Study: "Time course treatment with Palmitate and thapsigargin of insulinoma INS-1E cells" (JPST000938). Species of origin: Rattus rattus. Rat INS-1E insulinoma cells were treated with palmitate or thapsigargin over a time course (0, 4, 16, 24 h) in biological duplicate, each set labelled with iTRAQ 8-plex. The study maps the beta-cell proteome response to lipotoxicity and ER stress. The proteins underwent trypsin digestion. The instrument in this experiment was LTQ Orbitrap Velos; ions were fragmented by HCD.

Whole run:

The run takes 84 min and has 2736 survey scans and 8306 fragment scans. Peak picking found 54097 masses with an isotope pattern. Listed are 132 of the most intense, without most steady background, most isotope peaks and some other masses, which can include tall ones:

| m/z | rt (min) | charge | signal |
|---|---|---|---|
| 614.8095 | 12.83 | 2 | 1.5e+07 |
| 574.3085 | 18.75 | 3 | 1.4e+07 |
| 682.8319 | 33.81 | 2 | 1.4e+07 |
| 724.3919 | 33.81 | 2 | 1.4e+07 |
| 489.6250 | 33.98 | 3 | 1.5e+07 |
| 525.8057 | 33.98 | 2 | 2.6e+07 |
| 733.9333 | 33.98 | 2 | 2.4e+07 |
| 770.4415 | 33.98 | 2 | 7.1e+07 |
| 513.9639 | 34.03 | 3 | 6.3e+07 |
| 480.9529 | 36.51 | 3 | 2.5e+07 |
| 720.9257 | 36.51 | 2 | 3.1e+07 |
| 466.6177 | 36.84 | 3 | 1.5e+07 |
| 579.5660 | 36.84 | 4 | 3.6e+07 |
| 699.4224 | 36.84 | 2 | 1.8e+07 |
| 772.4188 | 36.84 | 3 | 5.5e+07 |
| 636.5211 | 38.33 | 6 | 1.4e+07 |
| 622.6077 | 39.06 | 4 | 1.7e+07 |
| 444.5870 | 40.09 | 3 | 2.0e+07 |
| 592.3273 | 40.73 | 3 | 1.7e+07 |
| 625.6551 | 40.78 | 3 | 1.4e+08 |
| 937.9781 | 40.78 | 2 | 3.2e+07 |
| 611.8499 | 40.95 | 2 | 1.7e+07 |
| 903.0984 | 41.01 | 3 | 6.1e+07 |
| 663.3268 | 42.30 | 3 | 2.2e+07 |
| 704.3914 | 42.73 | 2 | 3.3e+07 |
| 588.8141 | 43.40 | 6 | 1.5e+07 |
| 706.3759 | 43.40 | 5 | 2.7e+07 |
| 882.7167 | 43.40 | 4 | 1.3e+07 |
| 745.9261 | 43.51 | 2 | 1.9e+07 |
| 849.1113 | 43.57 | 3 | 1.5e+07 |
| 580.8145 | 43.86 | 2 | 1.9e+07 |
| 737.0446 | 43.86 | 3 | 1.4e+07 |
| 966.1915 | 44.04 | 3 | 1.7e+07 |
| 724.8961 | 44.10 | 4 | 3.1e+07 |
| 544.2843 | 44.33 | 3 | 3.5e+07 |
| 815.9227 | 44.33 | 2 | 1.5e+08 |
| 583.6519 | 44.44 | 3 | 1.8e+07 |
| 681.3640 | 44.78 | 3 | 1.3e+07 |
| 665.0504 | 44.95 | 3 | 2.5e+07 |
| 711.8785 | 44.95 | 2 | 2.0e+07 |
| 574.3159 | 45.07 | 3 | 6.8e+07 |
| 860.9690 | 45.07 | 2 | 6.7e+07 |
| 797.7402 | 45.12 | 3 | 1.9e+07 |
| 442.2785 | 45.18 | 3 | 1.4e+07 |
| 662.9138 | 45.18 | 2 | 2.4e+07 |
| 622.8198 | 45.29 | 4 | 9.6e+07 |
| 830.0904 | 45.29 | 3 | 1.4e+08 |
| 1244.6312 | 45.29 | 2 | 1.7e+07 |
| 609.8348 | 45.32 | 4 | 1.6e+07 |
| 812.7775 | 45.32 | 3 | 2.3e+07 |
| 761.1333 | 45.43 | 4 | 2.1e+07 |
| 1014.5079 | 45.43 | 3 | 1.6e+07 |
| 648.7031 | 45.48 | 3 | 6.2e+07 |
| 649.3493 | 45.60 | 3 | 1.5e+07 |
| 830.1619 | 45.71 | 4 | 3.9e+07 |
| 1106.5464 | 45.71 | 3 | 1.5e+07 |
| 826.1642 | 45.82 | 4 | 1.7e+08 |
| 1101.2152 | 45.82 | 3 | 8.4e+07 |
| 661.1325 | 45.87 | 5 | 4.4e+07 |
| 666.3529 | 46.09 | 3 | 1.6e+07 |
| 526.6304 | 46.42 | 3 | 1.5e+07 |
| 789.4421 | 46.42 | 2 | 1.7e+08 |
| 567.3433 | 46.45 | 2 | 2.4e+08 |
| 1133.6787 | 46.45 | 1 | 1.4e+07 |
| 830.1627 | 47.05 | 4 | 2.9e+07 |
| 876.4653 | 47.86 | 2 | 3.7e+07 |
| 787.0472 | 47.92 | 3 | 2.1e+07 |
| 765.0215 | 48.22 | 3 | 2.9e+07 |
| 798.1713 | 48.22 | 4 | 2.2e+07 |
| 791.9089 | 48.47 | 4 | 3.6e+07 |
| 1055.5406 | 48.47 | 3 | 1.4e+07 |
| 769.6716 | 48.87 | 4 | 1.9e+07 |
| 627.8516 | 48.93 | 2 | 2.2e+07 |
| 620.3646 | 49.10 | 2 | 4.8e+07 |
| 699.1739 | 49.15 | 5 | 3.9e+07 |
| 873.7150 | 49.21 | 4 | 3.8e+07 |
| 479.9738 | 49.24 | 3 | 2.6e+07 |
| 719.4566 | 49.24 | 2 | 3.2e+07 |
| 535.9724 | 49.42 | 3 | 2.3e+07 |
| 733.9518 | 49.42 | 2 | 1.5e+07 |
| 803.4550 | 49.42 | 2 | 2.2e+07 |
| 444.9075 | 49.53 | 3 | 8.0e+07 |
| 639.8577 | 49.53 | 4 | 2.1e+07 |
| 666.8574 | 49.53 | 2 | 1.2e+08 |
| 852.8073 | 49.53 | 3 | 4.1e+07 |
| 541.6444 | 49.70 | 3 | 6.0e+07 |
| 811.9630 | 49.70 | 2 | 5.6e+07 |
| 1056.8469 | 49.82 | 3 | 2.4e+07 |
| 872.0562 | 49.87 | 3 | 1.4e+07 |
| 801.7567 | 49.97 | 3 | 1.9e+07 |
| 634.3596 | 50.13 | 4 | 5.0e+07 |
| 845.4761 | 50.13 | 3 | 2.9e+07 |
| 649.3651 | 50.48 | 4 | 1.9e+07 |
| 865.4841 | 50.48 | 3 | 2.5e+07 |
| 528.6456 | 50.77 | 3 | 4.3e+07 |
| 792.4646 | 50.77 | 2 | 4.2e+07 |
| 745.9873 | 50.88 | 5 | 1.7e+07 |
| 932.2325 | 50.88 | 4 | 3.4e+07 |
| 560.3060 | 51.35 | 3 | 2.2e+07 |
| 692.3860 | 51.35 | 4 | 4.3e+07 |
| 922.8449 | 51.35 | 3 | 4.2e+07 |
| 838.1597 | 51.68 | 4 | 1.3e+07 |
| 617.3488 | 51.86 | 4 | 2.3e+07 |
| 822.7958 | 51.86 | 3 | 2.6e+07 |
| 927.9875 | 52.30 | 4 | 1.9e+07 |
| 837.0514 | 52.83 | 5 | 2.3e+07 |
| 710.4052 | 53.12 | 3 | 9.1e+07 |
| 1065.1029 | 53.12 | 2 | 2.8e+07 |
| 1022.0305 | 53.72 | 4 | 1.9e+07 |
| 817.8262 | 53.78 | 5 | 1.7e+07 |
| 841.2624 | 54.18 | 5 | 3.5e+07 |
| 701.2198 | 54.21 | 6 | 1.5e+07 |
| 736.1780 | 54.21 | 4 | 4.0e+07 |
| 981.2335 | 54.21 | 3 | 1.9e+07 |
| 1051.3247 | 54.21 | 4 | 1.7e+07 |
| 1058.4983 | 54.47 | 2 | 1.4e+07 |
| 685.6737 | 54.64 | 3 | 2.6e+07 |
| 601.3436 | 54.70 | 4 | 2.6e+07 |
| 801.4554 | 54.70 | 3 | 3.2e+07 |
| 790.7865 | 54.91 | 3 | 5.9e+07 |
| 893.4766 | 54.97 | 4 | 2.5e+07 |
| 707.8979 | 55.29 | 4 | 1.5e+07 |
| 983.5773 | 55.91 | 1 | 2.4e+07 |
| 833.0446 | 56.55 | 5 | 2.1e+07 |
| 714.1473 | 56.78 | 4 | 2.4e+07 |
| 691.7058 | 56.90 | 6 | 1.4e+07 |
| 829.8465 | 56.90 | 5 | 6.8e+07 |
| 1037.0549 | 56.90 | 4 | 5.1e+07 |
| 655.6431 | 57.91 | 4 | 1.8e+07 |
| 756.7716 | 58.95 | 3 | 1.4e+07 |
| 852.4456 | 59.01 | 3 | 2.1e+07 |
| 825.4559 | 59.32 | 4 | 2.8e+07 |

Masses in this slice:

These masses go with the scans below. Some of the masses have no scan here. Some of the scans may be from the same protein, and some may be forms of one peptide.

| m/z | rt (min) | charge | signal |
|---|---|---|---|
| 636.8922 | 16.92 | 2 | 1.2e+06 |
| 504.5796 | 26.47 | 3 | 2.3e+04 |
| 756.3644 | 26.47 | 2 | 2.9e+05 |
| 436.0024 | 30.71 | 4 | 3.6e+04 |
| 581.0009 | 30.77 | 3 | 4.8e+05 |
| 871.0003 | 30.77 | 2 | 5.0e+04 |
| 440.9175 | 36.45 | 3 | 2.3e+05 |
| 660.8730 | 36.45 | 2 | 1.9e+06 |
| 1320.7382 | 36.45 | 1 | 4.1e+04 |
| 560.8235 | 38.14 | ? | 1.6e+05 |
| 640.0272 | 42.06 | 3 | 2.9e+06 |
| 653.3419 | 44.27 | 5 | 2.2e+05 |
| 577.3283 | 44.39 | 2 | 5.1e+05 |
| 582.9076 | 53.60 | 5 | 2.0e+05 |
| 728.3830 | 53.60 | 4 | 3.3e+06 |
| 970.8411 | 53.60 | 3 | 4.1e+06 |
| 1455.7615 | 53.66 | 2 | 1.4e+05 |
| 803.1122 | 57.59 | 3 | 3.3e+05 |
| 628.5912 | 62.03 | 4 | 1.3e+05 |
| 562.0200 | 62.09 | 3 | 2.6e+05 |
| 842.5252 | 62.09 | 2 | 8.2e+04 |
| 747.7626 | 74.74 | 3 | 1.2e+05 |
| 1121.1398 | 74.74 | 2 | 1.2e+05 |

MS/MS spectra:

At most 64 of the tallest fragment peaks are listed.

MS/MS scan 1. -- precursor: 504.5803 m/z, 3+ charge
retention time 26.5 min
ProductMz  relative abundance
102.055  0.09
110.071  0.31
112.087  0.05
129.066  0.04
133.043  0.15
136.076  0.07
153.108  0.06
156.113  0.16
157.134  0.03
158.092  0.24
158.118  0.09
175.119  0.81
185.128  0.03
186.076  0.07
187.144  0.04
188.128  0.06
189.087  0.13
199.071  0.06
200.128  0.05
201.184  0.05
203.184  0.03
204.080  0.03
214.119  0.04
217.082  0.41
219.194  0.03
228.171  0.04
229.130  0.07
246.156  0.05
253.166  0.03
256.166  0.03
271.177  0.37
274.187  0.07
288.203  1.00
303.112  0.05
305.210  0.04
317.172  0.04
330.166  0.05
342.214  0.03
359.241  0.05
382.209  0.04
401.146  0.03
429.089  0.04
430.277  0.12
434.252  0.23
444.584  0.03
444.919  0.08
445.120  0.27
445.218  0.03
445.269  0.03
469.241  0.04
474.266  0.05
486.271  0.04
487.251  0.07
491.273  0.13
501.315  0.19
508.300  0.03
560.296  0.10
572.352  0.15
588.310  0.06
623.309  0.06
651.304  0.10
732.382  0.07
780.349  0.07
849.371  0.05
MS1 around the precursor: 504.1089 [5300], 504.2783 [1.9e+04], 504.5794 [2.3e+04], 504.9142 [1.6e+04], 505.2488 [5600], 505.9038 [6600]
Suggested sequence: (+304.21)-EGC(+57.02)EC(+57.02)AAALAR
Assignment confidence: 99%
Source protein: Dynein, axonemal, assembly factor 5 (Dnaaf5, A0ABK0LDA6, Rattus norvegicus)
Annotation: 102.055 = Imm-E, 112.087 = Imm-R-17, 133.043 = Imm-C(cam), 158.092 = y(1)-17, 175.119 = y(1), 214.119 = int AAA, 229.130 = y(2)-17, 246.156 = y(2), 256.166 = int AAL, 303.112 = int C(+57.02)AA, 305.210 = whole tag, 342.214 = y(3)-17, 359.241 = y(3), 430.277 = y(4), 434.252 = b(1), 491.273 = b(2), 501.315 = y(5), 572.352 = y(6), 623.309 = a(3), 651.304 = b(3), 732.382 = y(7), 780.349 = b(4)

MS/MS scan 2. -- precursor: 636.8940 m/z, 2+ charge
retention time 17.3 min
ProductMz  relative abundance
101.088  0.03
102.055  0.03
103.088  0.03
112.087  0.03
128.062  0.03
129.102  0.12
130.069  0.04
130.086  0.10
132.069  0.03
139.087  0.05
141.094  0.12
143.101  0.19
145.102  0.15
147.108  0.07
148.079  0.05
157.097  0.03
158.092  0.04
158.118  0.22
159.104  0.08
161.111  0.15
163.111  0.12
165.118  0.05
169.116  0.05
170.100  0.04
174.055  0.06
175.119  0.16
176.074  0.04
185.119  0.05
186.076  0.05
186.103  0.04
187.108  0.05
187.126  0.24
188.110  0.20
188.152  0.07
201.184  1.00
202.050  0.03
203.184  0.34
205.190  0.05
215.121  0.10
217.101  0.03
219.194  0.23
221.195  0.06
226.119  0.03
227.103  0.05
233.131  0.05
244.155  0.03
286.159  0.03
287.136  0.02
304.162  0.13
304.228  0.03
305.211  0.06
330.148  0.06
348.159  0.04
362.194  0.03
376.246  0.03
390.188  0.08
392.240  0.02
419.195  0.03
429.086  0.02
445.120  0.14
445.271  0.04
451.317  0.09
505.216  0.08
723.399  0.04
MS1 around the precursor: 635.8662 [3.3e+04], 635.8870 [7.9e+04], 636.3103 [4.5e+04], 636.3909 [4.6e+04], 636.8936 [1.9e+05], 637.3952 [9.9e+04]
Suggested sequence: (+42.01)-ALLTPQGVK(+304.21)
Assignment confidence: 60%
Competing matches: another sequence or form (40%)
Source protein: Similar to human chromosome 8 open reading frame 74 (C15h8orf74, D3ZT70, Rattus norvegicus), if the peptide is right
Annotation: 305.211 = whole tag, 451.317 = y(1), 723.399 = b(7)

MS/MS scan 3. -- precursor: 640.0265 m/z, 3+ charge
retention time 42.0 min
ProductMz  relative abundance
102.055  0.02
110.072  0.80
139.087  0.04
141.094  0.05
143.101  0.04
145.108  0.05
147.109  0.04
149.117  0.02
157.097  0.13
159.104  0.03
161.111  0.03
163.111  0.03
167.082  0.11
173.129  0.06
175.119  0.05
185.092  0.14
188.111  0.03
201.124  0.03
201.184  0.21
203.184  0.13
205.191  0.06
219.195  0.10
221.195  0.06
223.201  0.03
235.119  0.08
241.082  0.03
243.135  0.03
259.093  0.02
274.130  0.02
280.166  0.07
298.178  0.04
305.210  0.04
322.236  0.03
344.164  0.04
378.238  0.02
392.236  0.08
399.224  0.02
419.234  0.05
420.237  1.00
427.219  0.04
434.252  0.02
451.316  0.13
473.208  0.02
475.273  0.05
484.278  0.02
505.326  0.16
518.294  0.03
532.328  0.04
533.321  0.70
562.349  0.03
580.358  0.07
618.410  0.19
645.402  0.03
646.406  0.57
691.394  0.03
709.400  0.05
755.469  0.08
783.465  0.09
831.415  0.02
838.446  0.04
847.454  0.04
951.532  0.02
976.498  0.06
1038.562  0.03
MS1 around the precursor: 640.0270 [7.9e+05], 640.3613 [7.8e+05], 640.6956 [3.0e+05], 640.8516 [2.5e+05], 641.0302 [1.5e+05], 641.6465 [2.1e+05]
Suggested sequence: (+304.21)-DLLHPSLEEEK(+304.21)
Assignment confidence: 99%
Source protein: Small ribosomal subunit protein eS27-like (Rps27l, P24051, Rattus norvegicus)
Annotation: 102.055 = Imm-E, 110.072 = Imm-H, 157.097 = int PS-28, 167.082 = int PS-18, 173.129 = int SL-28, 185.092 = int PS, 201.124 = int SL, 235.119 = int HP, 241.082 = int EE-18, 243.135 = int LE, 259.093 = int EE, 280.166 = int PSL-18, 298.178 = int PSL, 305.210 = whole tag, 392.236 = b(4)(2+), 420.237 = b(1), 427.219 = int PSLE, 451.316 = y(1), 475.273 = b(6)-18(2+), 484.278 = b(6)(2+), 505.326 = a(2), 533.321 = b(2), 562.349 = y(2)-18, 580.358 = y(2), 618.410 = a(3), 646.406 = b(3), 691.394 = y(3)-18, 709.400 = y(3), 755.469 = a(4), 783.465 = b(4), 838.446 = y(4), 951.532 = y(5), 1038.562 = y(6)

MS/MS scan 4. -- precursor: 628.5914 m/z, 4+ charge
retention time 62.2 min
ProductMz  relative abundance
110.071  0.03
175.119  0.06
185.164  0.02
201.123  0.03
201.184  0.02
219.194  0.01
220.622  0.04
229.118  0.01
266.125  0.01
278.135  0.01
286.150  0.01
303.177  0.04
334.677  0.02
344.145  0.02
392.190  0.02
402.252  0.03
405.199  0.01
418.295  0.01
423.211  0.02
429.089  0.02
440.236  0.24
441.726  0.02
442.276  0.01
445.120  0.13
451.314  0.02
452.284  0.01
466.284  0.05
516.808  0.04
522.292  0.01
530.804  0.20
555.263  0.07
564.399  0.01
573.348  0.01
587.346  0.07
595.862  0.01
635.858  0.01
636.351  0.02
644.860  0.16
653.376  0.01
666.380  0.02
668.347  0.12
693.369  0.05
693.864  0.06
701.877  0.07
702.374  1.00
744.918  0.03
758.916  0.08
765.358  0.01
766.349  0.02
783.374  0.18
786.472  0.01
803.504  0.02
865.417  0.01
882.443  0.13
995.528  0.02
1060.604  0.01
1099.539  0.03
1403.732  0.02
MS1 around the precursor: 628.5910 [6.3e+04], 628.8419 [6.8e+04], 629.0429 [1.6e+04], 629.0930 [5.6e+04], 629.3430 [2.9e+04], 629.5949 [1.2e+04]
Suggested sequence: (+304.21)-TRLQQELDDLLVDLDHQR
Assignment confidence: 99%
Source protein: Myosin-9 (Myh9, Q62812, Rattus norvegicus)
Annotation: 110.071 = Imm-H, 175.119 = y(1), 201.123 = int LD-28, 220.622 = y(3)(2+), 229.118 = int LD, 266.125 = int HQ, 278.135 = y(4)(2+), 286.150 = y(2)-17, 303.177 = y(2), 334.677 = y(5)(2+), 344.145 = int LDD, 392.190 = y(6)(2+), 402.252 = b(4)(2+), 423.211 = y(3)-17, 440.236 = y(3), 441.726 = y(7)(2+), 466.284 = b(5)(2+), 522.292 = b(6)-17(2+), 530.804 = b(6)(2+), 555.263 = y(4), 587.346 = b(7)(2+), 635.858 = b(8)-18(2+), 636.351 = b(8)-17(2+), 644.860 = b(8)(2+), 668.347 = y(5), 693.369 = b(9)-18(2+), 693.864 = b(9)-17(2+), 702.374 = b(9)(2+), 758.916 = b(10)(2+), 765.358 = y(6)-18, 766.349 = y(6)-17, 783.374 = y(6), 786.472 = b(4)-17, 803.504 = b(4), 865.417 = y(7)-17, 882.443 = y(7), 995.528 = y(8), 1060.604 = b(6), 1403.732 = b(9)

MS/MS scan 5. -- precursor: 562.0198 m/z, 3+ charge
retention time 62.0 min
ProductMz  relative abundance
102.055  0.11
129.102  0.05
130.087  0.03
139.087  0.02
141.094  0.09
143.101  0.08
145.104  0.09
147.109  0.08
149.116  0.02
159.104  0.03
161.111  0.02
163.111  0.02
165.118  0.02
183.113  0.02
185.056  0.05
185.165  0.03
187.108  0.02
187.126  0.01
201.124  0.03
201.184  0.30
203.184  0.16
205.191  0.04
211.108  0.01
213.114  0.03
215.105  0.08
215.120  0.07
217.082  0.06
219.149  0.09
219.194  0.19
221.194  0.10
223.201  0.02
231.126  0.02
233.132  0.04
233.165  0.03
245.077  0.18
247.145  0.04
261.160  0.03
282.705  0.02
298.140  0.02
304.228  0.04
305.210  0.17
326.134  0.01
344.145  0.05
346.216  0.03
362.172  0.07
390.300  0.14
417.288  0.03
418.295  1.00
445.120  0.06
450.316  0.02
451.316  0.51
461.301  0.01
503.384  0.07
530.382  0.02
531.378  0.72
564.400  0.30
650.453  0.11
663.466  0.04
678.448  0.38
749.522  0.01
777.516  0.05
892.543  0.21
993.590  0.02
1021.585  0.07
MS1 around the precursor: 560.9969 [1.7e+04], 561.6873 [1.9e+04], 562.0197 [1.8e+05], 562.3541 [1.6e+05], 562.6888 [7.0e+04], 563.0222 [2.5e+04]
Suggested sequence: (+304.21)-IIFVDEVLK(+304.21)
Assignment confidence: 99%
Source protein: E3 ubiquitin-protein ligase UHRF1 (Uhrf1, Q7TPK1, Rattus norvegicus)
Annotation: 102.055 = Imm-E, 187.108 = int VD-28, 215.105 = int VD, 217.082 = int DE-28, 219.149 = int FV-28, 233.165 = int IF-28, 245.077 = int DE, 247.145 = int FV, 261.160 = int IF, 282.705 = y(2)(2+), 305.210 = whole tag, 326.134 = int VDE-18, 344.145 = int VDE, 362.172 = int FVD, 390.300 = a(1), 418.295 = b(1), 451.316 = y(1), 503.384 = a(2), 531.378 = b(2), 564.400 = y(2), 650.453 = a(3), 663.466 = y(3), 678.448 = b(3), 749.522 = a(4), 777.516 = b(4), 892.543 = b(5), 993.590 = a(6), 1021.585 = b(6)

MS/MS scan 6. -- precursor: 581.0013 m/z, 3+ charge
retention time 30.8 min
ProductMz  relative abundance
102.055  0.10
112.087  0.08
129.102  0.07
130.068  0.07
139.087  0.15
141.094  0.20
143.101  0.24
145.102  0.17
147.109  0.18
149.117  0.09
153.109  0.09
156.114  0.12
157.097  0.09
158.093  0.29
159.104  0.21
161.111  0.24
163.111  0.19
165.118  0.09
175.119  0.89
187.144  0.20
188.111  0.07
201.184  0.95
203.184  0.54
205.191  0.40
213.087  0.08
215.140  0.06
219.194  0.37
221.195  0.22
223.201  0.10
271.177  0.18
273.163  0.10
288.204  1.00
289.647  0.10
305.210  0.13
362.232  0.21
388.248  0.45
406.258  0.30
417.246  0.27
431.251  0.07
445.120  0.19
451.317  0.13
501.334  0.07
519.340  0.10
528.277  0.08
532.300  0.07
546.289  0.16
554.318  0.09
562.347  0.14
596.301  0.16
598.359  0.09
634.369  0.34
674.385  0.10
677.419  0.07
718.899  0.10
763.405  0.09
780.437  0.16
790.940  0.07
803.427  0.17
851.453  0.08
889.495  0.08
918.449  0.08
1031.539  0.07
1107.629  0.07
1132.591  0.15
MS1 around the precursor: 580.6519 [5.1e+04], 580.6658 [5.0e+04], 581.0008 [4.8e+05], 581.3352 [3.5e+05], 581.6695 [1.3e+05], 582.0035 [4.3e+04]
Suggested sequence: (+304.21)-TIDEK(+304.21)EELR
Assignment confidence: 99%
Source protein: Ubiquitin-associated protein 1 (Ubap1, Q5XIS7, Rattus norvegicus)
Annotation: 102.055 = Imm-E, 112.087 = Imm-R-17, 158.093 = y(1)-17, 175.119 = y(1), 271.177 = y(2)-17, 288.204 = y(2), 305.210 = whole tag, 406.258 = b(1), 417.246 = y(3), 501.334 = b(2)-18, 519.340 = b(2), 528.277 = y(4)-18, 546.289 = y(4), 554.318 = y(6)(2+), 598.359 = b(5)(2+), 634.369 = b(3), 718.899 = b(7)-17(2+), 763.405 = b(4), 1107.629 = y(6)

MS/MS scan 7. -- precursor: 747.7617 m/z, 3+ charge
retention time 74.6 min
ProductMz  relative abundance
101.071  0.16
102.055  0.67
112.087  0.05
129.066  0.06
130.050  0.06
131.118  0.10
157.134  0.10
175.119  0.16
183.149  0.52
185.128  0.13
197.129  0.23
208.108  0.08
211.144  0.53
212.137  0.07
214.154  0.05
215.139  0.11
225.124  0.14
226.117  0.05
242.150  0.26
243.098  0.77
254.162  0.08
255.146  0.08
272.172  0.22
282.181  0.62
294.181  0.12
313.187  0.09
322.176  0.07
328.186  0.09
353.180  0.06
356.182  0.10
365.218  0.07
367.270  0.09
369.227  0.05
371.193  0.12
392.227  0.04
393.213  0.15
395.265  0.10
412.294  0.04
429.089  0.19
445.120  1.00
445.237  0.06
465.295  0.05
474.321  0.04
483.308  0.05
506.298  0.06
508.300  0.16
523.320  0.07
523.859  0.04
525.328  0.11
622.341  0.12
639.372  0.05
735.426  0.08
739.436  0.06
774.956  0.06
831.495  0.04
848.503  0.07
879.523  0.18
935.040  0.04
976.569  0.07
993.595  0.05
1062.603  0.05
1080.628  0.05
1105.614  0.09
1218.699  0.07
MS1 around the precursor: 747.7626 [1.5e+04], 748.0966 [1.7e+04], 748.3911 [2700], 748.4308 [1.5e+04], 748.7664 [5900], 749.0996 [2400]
Suggested sequence: (+42.01)-AELQPLALQLEQLLNPRPR
Assignment confidence: 90%
Source protein: Protein AATF (Aatf, Q9QYW0, Rattus norvegicus)
Annotation: 101.071 = Imm-Q, 102.055 = Imm-E, 112.087 = Imm-R-17, 175.119 = y(1), 243.098 = b(2), 254.162 = y(2)-18, 255.146 = y(2)-17, 272.172 = y(2), 282.181 = int PLA, 313.187 = int ALQ, 328.186 = a(3), 353.180 = int ELQ-18, 356.182 = b(3), 371.193 = int ELQ, 395.265 = int PLAL, 508.300 = y(4)-17, 523.320 = int PLALQ, 525.328 = y(4), 622.341 = y(5)-17, 639.372 = y(5), 735.426 = y(6)-17, 848.503 = y(7)-17, 879.523 = y(15)(2+), 935.040 = y(16)-17(2+), 976.569 = y(8)-17, 993.595 = y(8), 1105.614 = y(9)-17, 1218.699 = y(10)-17

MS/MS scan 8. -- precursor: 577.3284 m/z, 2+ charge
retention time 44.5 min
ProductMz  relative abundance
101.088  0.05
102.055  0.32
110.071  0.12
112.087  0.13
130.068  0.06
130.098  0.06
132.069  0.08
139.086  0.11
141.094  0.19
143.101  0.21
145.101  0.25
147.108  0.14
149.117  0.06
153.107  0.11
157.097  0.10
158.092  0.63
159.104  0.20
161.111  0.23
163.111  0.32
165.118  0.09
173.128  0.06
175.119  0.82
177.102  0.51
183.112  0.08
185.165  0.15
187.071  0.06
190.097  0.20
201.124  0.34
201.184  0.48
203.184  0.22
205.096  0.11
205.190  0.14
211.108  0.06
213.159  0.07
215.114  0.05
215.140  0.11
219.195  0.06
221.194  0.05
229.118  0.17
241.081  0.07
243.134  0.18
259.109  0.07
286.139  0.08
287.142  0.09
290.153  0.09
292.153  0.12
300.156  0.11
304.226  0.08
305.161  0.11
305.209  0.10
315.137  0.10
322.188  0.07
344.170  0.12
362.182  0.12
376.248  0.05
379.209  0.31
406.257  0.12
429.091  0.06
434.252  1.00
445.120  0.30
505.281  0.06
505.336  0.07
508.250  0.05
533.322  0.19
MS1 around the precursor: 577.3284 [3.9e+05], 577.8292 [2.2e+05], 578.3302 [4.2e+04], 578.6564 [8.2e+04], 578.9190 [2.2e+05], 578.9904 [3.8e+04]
Suggested sequence: (+304.21)-EVLEGFR
Assignment confidence: 99%
Source protein: Transforming, acidic coiled-coil containing protein 2 (Tacc2, A0A0G2K598, Rattus norvegicus)
Annotation: 102.055 = Imm-E, 112.087 = Imm-R-17, 158.092 = y(1)-17, 175.119 = y(1), 300.156 = int LEG, 305.161 = y(2)-17, 305.209 = whole tag, 322.188 = y(2), 362.182 = y(3)-17, 379.209 = y(3), 406.257 = a(1), 434.252 = b(1), 505.336 = a(2), 508.250 = y(4), 533.322 = b(2)

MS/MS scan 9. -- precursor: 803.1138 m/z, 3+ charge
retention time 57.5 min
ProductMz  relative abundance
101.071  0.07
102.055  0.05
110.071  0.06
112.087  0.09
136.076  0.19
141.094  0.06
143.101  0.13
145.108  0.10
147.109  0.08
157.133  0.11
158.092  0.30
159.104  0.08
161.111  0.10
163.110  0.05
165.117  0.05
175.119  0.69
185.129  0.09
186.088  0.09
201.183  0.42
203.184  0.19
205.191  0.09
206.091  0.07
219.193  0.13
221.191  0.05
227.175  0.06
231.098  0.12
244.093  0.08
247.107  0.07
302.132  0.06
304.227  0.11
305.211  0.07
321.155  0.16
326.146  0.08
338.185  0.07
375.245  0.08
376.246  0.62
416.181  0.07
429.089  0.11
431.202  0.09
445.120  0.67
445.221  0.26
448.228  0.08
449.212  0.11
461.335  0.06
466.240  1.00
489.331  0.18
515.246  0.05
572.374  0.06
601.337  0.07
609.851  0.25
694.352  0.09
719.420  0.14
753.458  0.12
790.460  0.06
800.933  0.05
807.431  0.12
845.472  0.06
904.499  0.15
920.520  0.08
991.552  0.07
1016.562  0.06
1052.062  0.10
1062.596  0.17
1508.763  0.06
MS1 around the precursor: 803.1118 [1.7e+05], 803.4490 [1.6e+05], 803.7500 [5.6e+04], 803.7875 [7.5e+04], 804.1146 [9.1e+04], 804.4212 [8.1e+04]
Suggested sequence: (+304.21)-AITEANVADRAALLLDQYR
Assignment confidence: 99%
Source protein: Alpha-mannosidase (Man2a2, A0A0G2JWG1, Rattus norvegicus)
Annotation: 101.071 = Imm-Q, 102.055 = Imm-E, 112.087 = Imm-R-17, 136.076 = Imm-Y, 157.133 = int AL-28, 158.092 = y(1)-17, 175.119 = y(1), 185.129 = int AL, 186.088 = int AN, 227.175 = int LL, 231.098 = int TE, 244.093 = int DQ, 302.132 = int TEA, 305.211 = whole tag, 321.155 = y(2)-17, 338.185 = y(2), 376.246 = b(1), 416.181 = int TEAN, 448.228 = y(3)-18, 449.212 = y(3)-17, 461.335 = a(2), 466.240 = y(3), 489.331 = b(2), 572.374 = b(3)-18, 601.337 = y(10)-17(2+), 609.851 = y(10)(2+), 694.352 = y(5), 719.420 = b(4), 790.460 = b(5), 800.933 = b(13)(2+), 807.431 = y(6), 904.499 = b(6), 920.520 = y(7), 991.552 = y(8), 1016.562 = y(18)(2+), 1062.596 = y(9)

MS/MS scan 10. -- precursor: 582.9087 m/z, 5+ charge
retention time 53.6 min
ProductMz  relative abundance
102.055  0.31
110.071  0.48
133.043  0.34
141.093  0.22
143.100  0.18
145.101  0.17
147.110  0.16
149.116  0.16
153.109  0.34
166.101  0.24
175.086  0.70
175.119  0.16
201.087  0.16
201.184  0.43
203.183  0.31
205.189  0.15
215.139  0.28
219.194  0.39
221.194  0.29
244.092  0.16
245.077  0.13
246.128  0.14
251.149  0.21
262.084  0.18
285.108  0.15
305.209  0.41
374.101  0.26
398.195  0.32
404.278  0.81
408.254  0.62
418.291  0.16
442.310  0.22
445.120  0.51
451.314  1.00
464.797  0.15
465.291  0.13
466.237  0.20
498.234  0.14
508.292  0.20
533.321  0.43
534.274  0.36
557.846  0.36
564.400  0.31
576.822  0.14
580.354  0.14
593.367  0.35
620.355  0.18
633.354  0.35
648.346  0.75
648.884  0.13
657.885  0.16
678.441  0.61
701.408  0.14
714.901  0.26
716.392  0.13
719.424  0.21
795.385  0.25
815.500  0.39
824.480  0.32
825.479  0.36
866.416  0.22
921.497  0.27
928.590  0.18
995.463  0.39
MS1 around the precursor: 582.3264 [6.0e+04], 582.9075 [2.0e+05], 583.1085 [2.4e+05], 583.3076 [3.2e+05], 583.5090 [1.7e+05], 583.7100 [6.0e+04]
Suggested sequence: (+304.21)-VEDM(+15.99)AELTC(+57.02)LNEASVLHNLK(+304.21)
Assignment confidence: 99%
Source protein: Myosin-9 (Myh9, Q62812, Rattus norvegicus) (or a close relative)
Annotation: 102.055 = Imm-E, 110.071 = Imm-H, 133.043 = Imm-C(cam), 201.087 = int AE, 215.139 = int LT, 244.092 = int NE, 245.077 = int ED, 251.149 = int LH, 262.084 = int TC(+57.02), 305.209 = whole tag, 404.278 = b(1), 408.254 = y(4)(2+), 451.314 = y(1), 464.797 = y(5)(2+), 465.291 = y(5)(2+)+i, 533.321 = b(2), 557.846 = y(7)(2+), 564.400 = y(2), 593.367 = y(8)(2+), 620.355 = a(3), 648.346 = b(3), 648.884 = y(9)-18(2+), 657.885 = y(9)(2+), 678.441 = y(3), 714.901 = y(10)(2+), 795.385 = b(4), 815.500 = y(4), 866.416 = b(5), 928.590 = y(5), 995.463 = b(6)

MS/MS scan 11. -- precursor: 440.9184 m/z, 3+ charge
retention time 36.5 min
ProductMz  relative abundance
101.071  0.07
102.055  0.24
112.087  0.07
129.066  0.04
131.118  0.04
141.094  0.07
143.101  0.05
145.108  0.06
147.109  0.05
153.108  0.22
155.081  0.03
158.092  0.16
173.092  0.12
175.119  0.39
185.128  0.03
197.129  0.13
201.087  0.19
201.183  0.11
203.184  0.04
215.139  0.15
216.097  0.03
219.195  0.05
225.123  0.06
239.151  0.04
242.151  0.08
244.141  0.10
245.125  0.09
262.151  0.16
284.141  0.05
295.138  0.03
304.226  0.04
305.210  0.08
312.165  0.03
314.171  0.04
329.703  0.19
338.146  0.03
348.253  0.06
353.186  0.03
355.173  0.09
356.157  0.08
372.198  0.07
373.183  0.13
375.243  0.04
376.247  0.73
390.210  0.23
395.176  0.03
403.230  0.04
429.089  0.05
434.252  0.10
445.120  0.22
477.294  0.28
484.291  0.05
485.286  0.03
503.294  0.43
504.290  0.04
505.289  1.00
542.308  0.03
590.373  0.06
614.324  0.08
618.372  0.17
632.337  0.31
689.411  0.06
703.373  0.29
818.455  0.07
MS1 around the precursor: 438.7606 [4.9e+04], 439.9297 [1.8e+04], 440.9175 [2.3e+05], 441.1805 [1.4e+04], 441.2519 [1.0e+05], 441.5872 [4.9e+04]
Suggested sequence: (+304.21)-AEIAEIQSR
Assignment confidence: 99%
Source protein: RalA-binding protein 1 (Ralbp1, Q62796, Rattus norvegicus)
Annotation: 101.071 = Imm-Q, 102.055 = Imm-E, 112.087 = Imm-R-17, 158.092 = y(1)-17, 173.092 = int AE-28, 175.119 = y(1), 185.128 = int IA, 201.087 = int AE, 216.097 = int QS, 242.151 = int IQ, 244.141 = y(2)-18, 245.125 = y(2)-17, 262.151 = y(2), 305.210 = whole tag, 314.171 = int EIA, 348.253 = a(1), 372.198 = y(3)-18, 373.183 = y(3)-17, 376.247 = b(1), 390.210 = y(3), 477.294 = a(2), 485.286 = y(4)-18, 503.294 = y(4), 504.290 = y(4)+i, 505.289 = b(2), 614.324 = y(5)-18, 618.372 = b(3), 632.337 = y(5), 689.411 = b(4), 703.373 = y(6), 818.455 = b(5)

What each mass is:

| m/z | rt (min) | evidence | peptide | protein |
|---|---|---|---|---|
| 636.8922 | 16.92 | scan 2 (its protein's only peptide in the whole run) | (+42.01)-ALLTPQGVK(+304.21) (uncertain) | C15h8orf74, if the peptide is right (rests on one peptide) |
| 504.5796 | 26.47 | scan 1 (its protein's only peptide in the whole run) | (+304.21)-EGC(+57.02)EC(+57.02)AAALAR | Dnaaf5 (rests on one peptide) |
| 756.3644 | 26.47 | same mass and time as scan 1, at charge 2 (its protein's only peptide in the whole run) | (+304.21)-EGC(+57.02)EC(+57.02)AAALAR | Dnaaf5 (rests on one peptide) |
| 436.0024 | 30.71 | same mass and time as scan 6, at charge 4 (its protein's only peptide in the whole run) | (+304.21)-TIDEK(+304.21)EELR | Ubap1 (rests on one peptide) |
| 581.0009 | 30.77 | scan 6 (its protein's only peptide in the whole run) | (+304.21)-TIDEK(+304.21)EELR | Ubap1 (rests on one peptide) |
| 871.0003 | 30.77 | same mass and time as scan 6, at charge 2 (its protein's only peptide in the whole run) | (+304.21)-TIDEK(+304.21)EELR | Ubap1 (rests on one peptide) |
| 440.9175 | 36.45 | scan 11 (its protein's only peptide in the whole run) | (+304.21)-AEIAEIQSR | Ralbp1 (rests on one peptide) |
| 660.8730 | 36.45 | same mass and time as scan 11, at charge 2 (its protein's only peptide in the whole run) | (+304.21)-AEIAEIQSR | Ralbp1 (rests on one peptide) |
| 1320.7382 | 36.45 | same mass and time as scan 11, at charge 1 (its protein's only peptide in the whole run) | (+304.21)-AEIAEIQSR | Ralbp1 (rests on one peptide) |
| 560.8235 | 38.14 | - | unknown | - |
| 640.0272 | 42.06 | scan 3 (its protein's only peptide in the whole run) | (+304.21)-DLLHPSLEEEK(+304.21) | Rps27l (rests on one peptide) |
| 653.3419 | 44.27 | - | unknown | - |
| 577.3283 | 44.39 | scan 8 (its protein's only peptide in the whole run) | (+304.21)-EVLEGFR | Tacc2 (rests on one peptide) |
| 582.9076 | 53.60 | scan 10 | (+304.21)-VEDM(+15.99)AELTC(+57.02)LNEASVLHNLK(+304.21) | Myh9 (or a close relative) |
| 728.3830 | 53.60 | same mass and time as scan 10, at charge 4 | (+304.21)-VEDM(+15.99)AELTC(+57.02)LNEASVLHNLK(+304.21) | Myh9 (or a close relative) |
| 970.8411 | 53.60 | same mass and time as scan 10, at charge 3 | (+304.21)-VEDM(+15.99)AELTC(+57.02)LNEASVLHNLK(+304.21) | Myh9 (or a close relative) |
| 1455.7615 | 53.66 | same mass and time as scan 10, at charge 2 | (+304.21)-VEDM(+15.99)AELTC(+57.02)LNEASVLHNLK(+304.21) | Myh9 (or a close relative) |
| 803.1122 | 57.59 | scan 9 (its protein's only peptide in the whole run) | (+304.21)-AITEANVADRAALLLDQYR | Man2a2 (rests on one peptide) |
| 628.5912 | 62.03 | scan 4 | (+304.21)-TRLQQELDDLLVDLDHQR | Myh9 |
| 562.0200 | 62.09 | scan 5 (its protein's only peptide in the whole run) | (+304.21)-IIFVDEVLK(+304.21) | Uhrf1 (rests on one peptide) |
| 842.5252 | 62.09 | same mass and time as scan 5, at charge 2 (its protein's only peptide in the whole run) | (+304.21)-IIFVDEVLK(+304.21) | Uhrf1 (rests on one peptide) |
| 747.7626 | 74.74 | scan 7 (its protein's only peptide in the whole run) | (+42.01)-AELQPLALQLEQLLNPRPR | Aatf (rests on one peptide) |
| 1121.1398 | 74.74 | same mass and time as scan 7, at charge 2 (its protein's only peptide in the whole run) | (+42.01)-AELQPLALQLEQLLNPRPR | Aatf (rests on one peptide) |

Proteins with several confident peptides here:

- Scans 4 and 10: 2 peptides of Myosin-9 (Myh9, Q62812, Rattus norvegicus). These scans cover residues 83-102 and 1417-1434 of its 1961 residues. 1 of the peptides could also come from a close relative.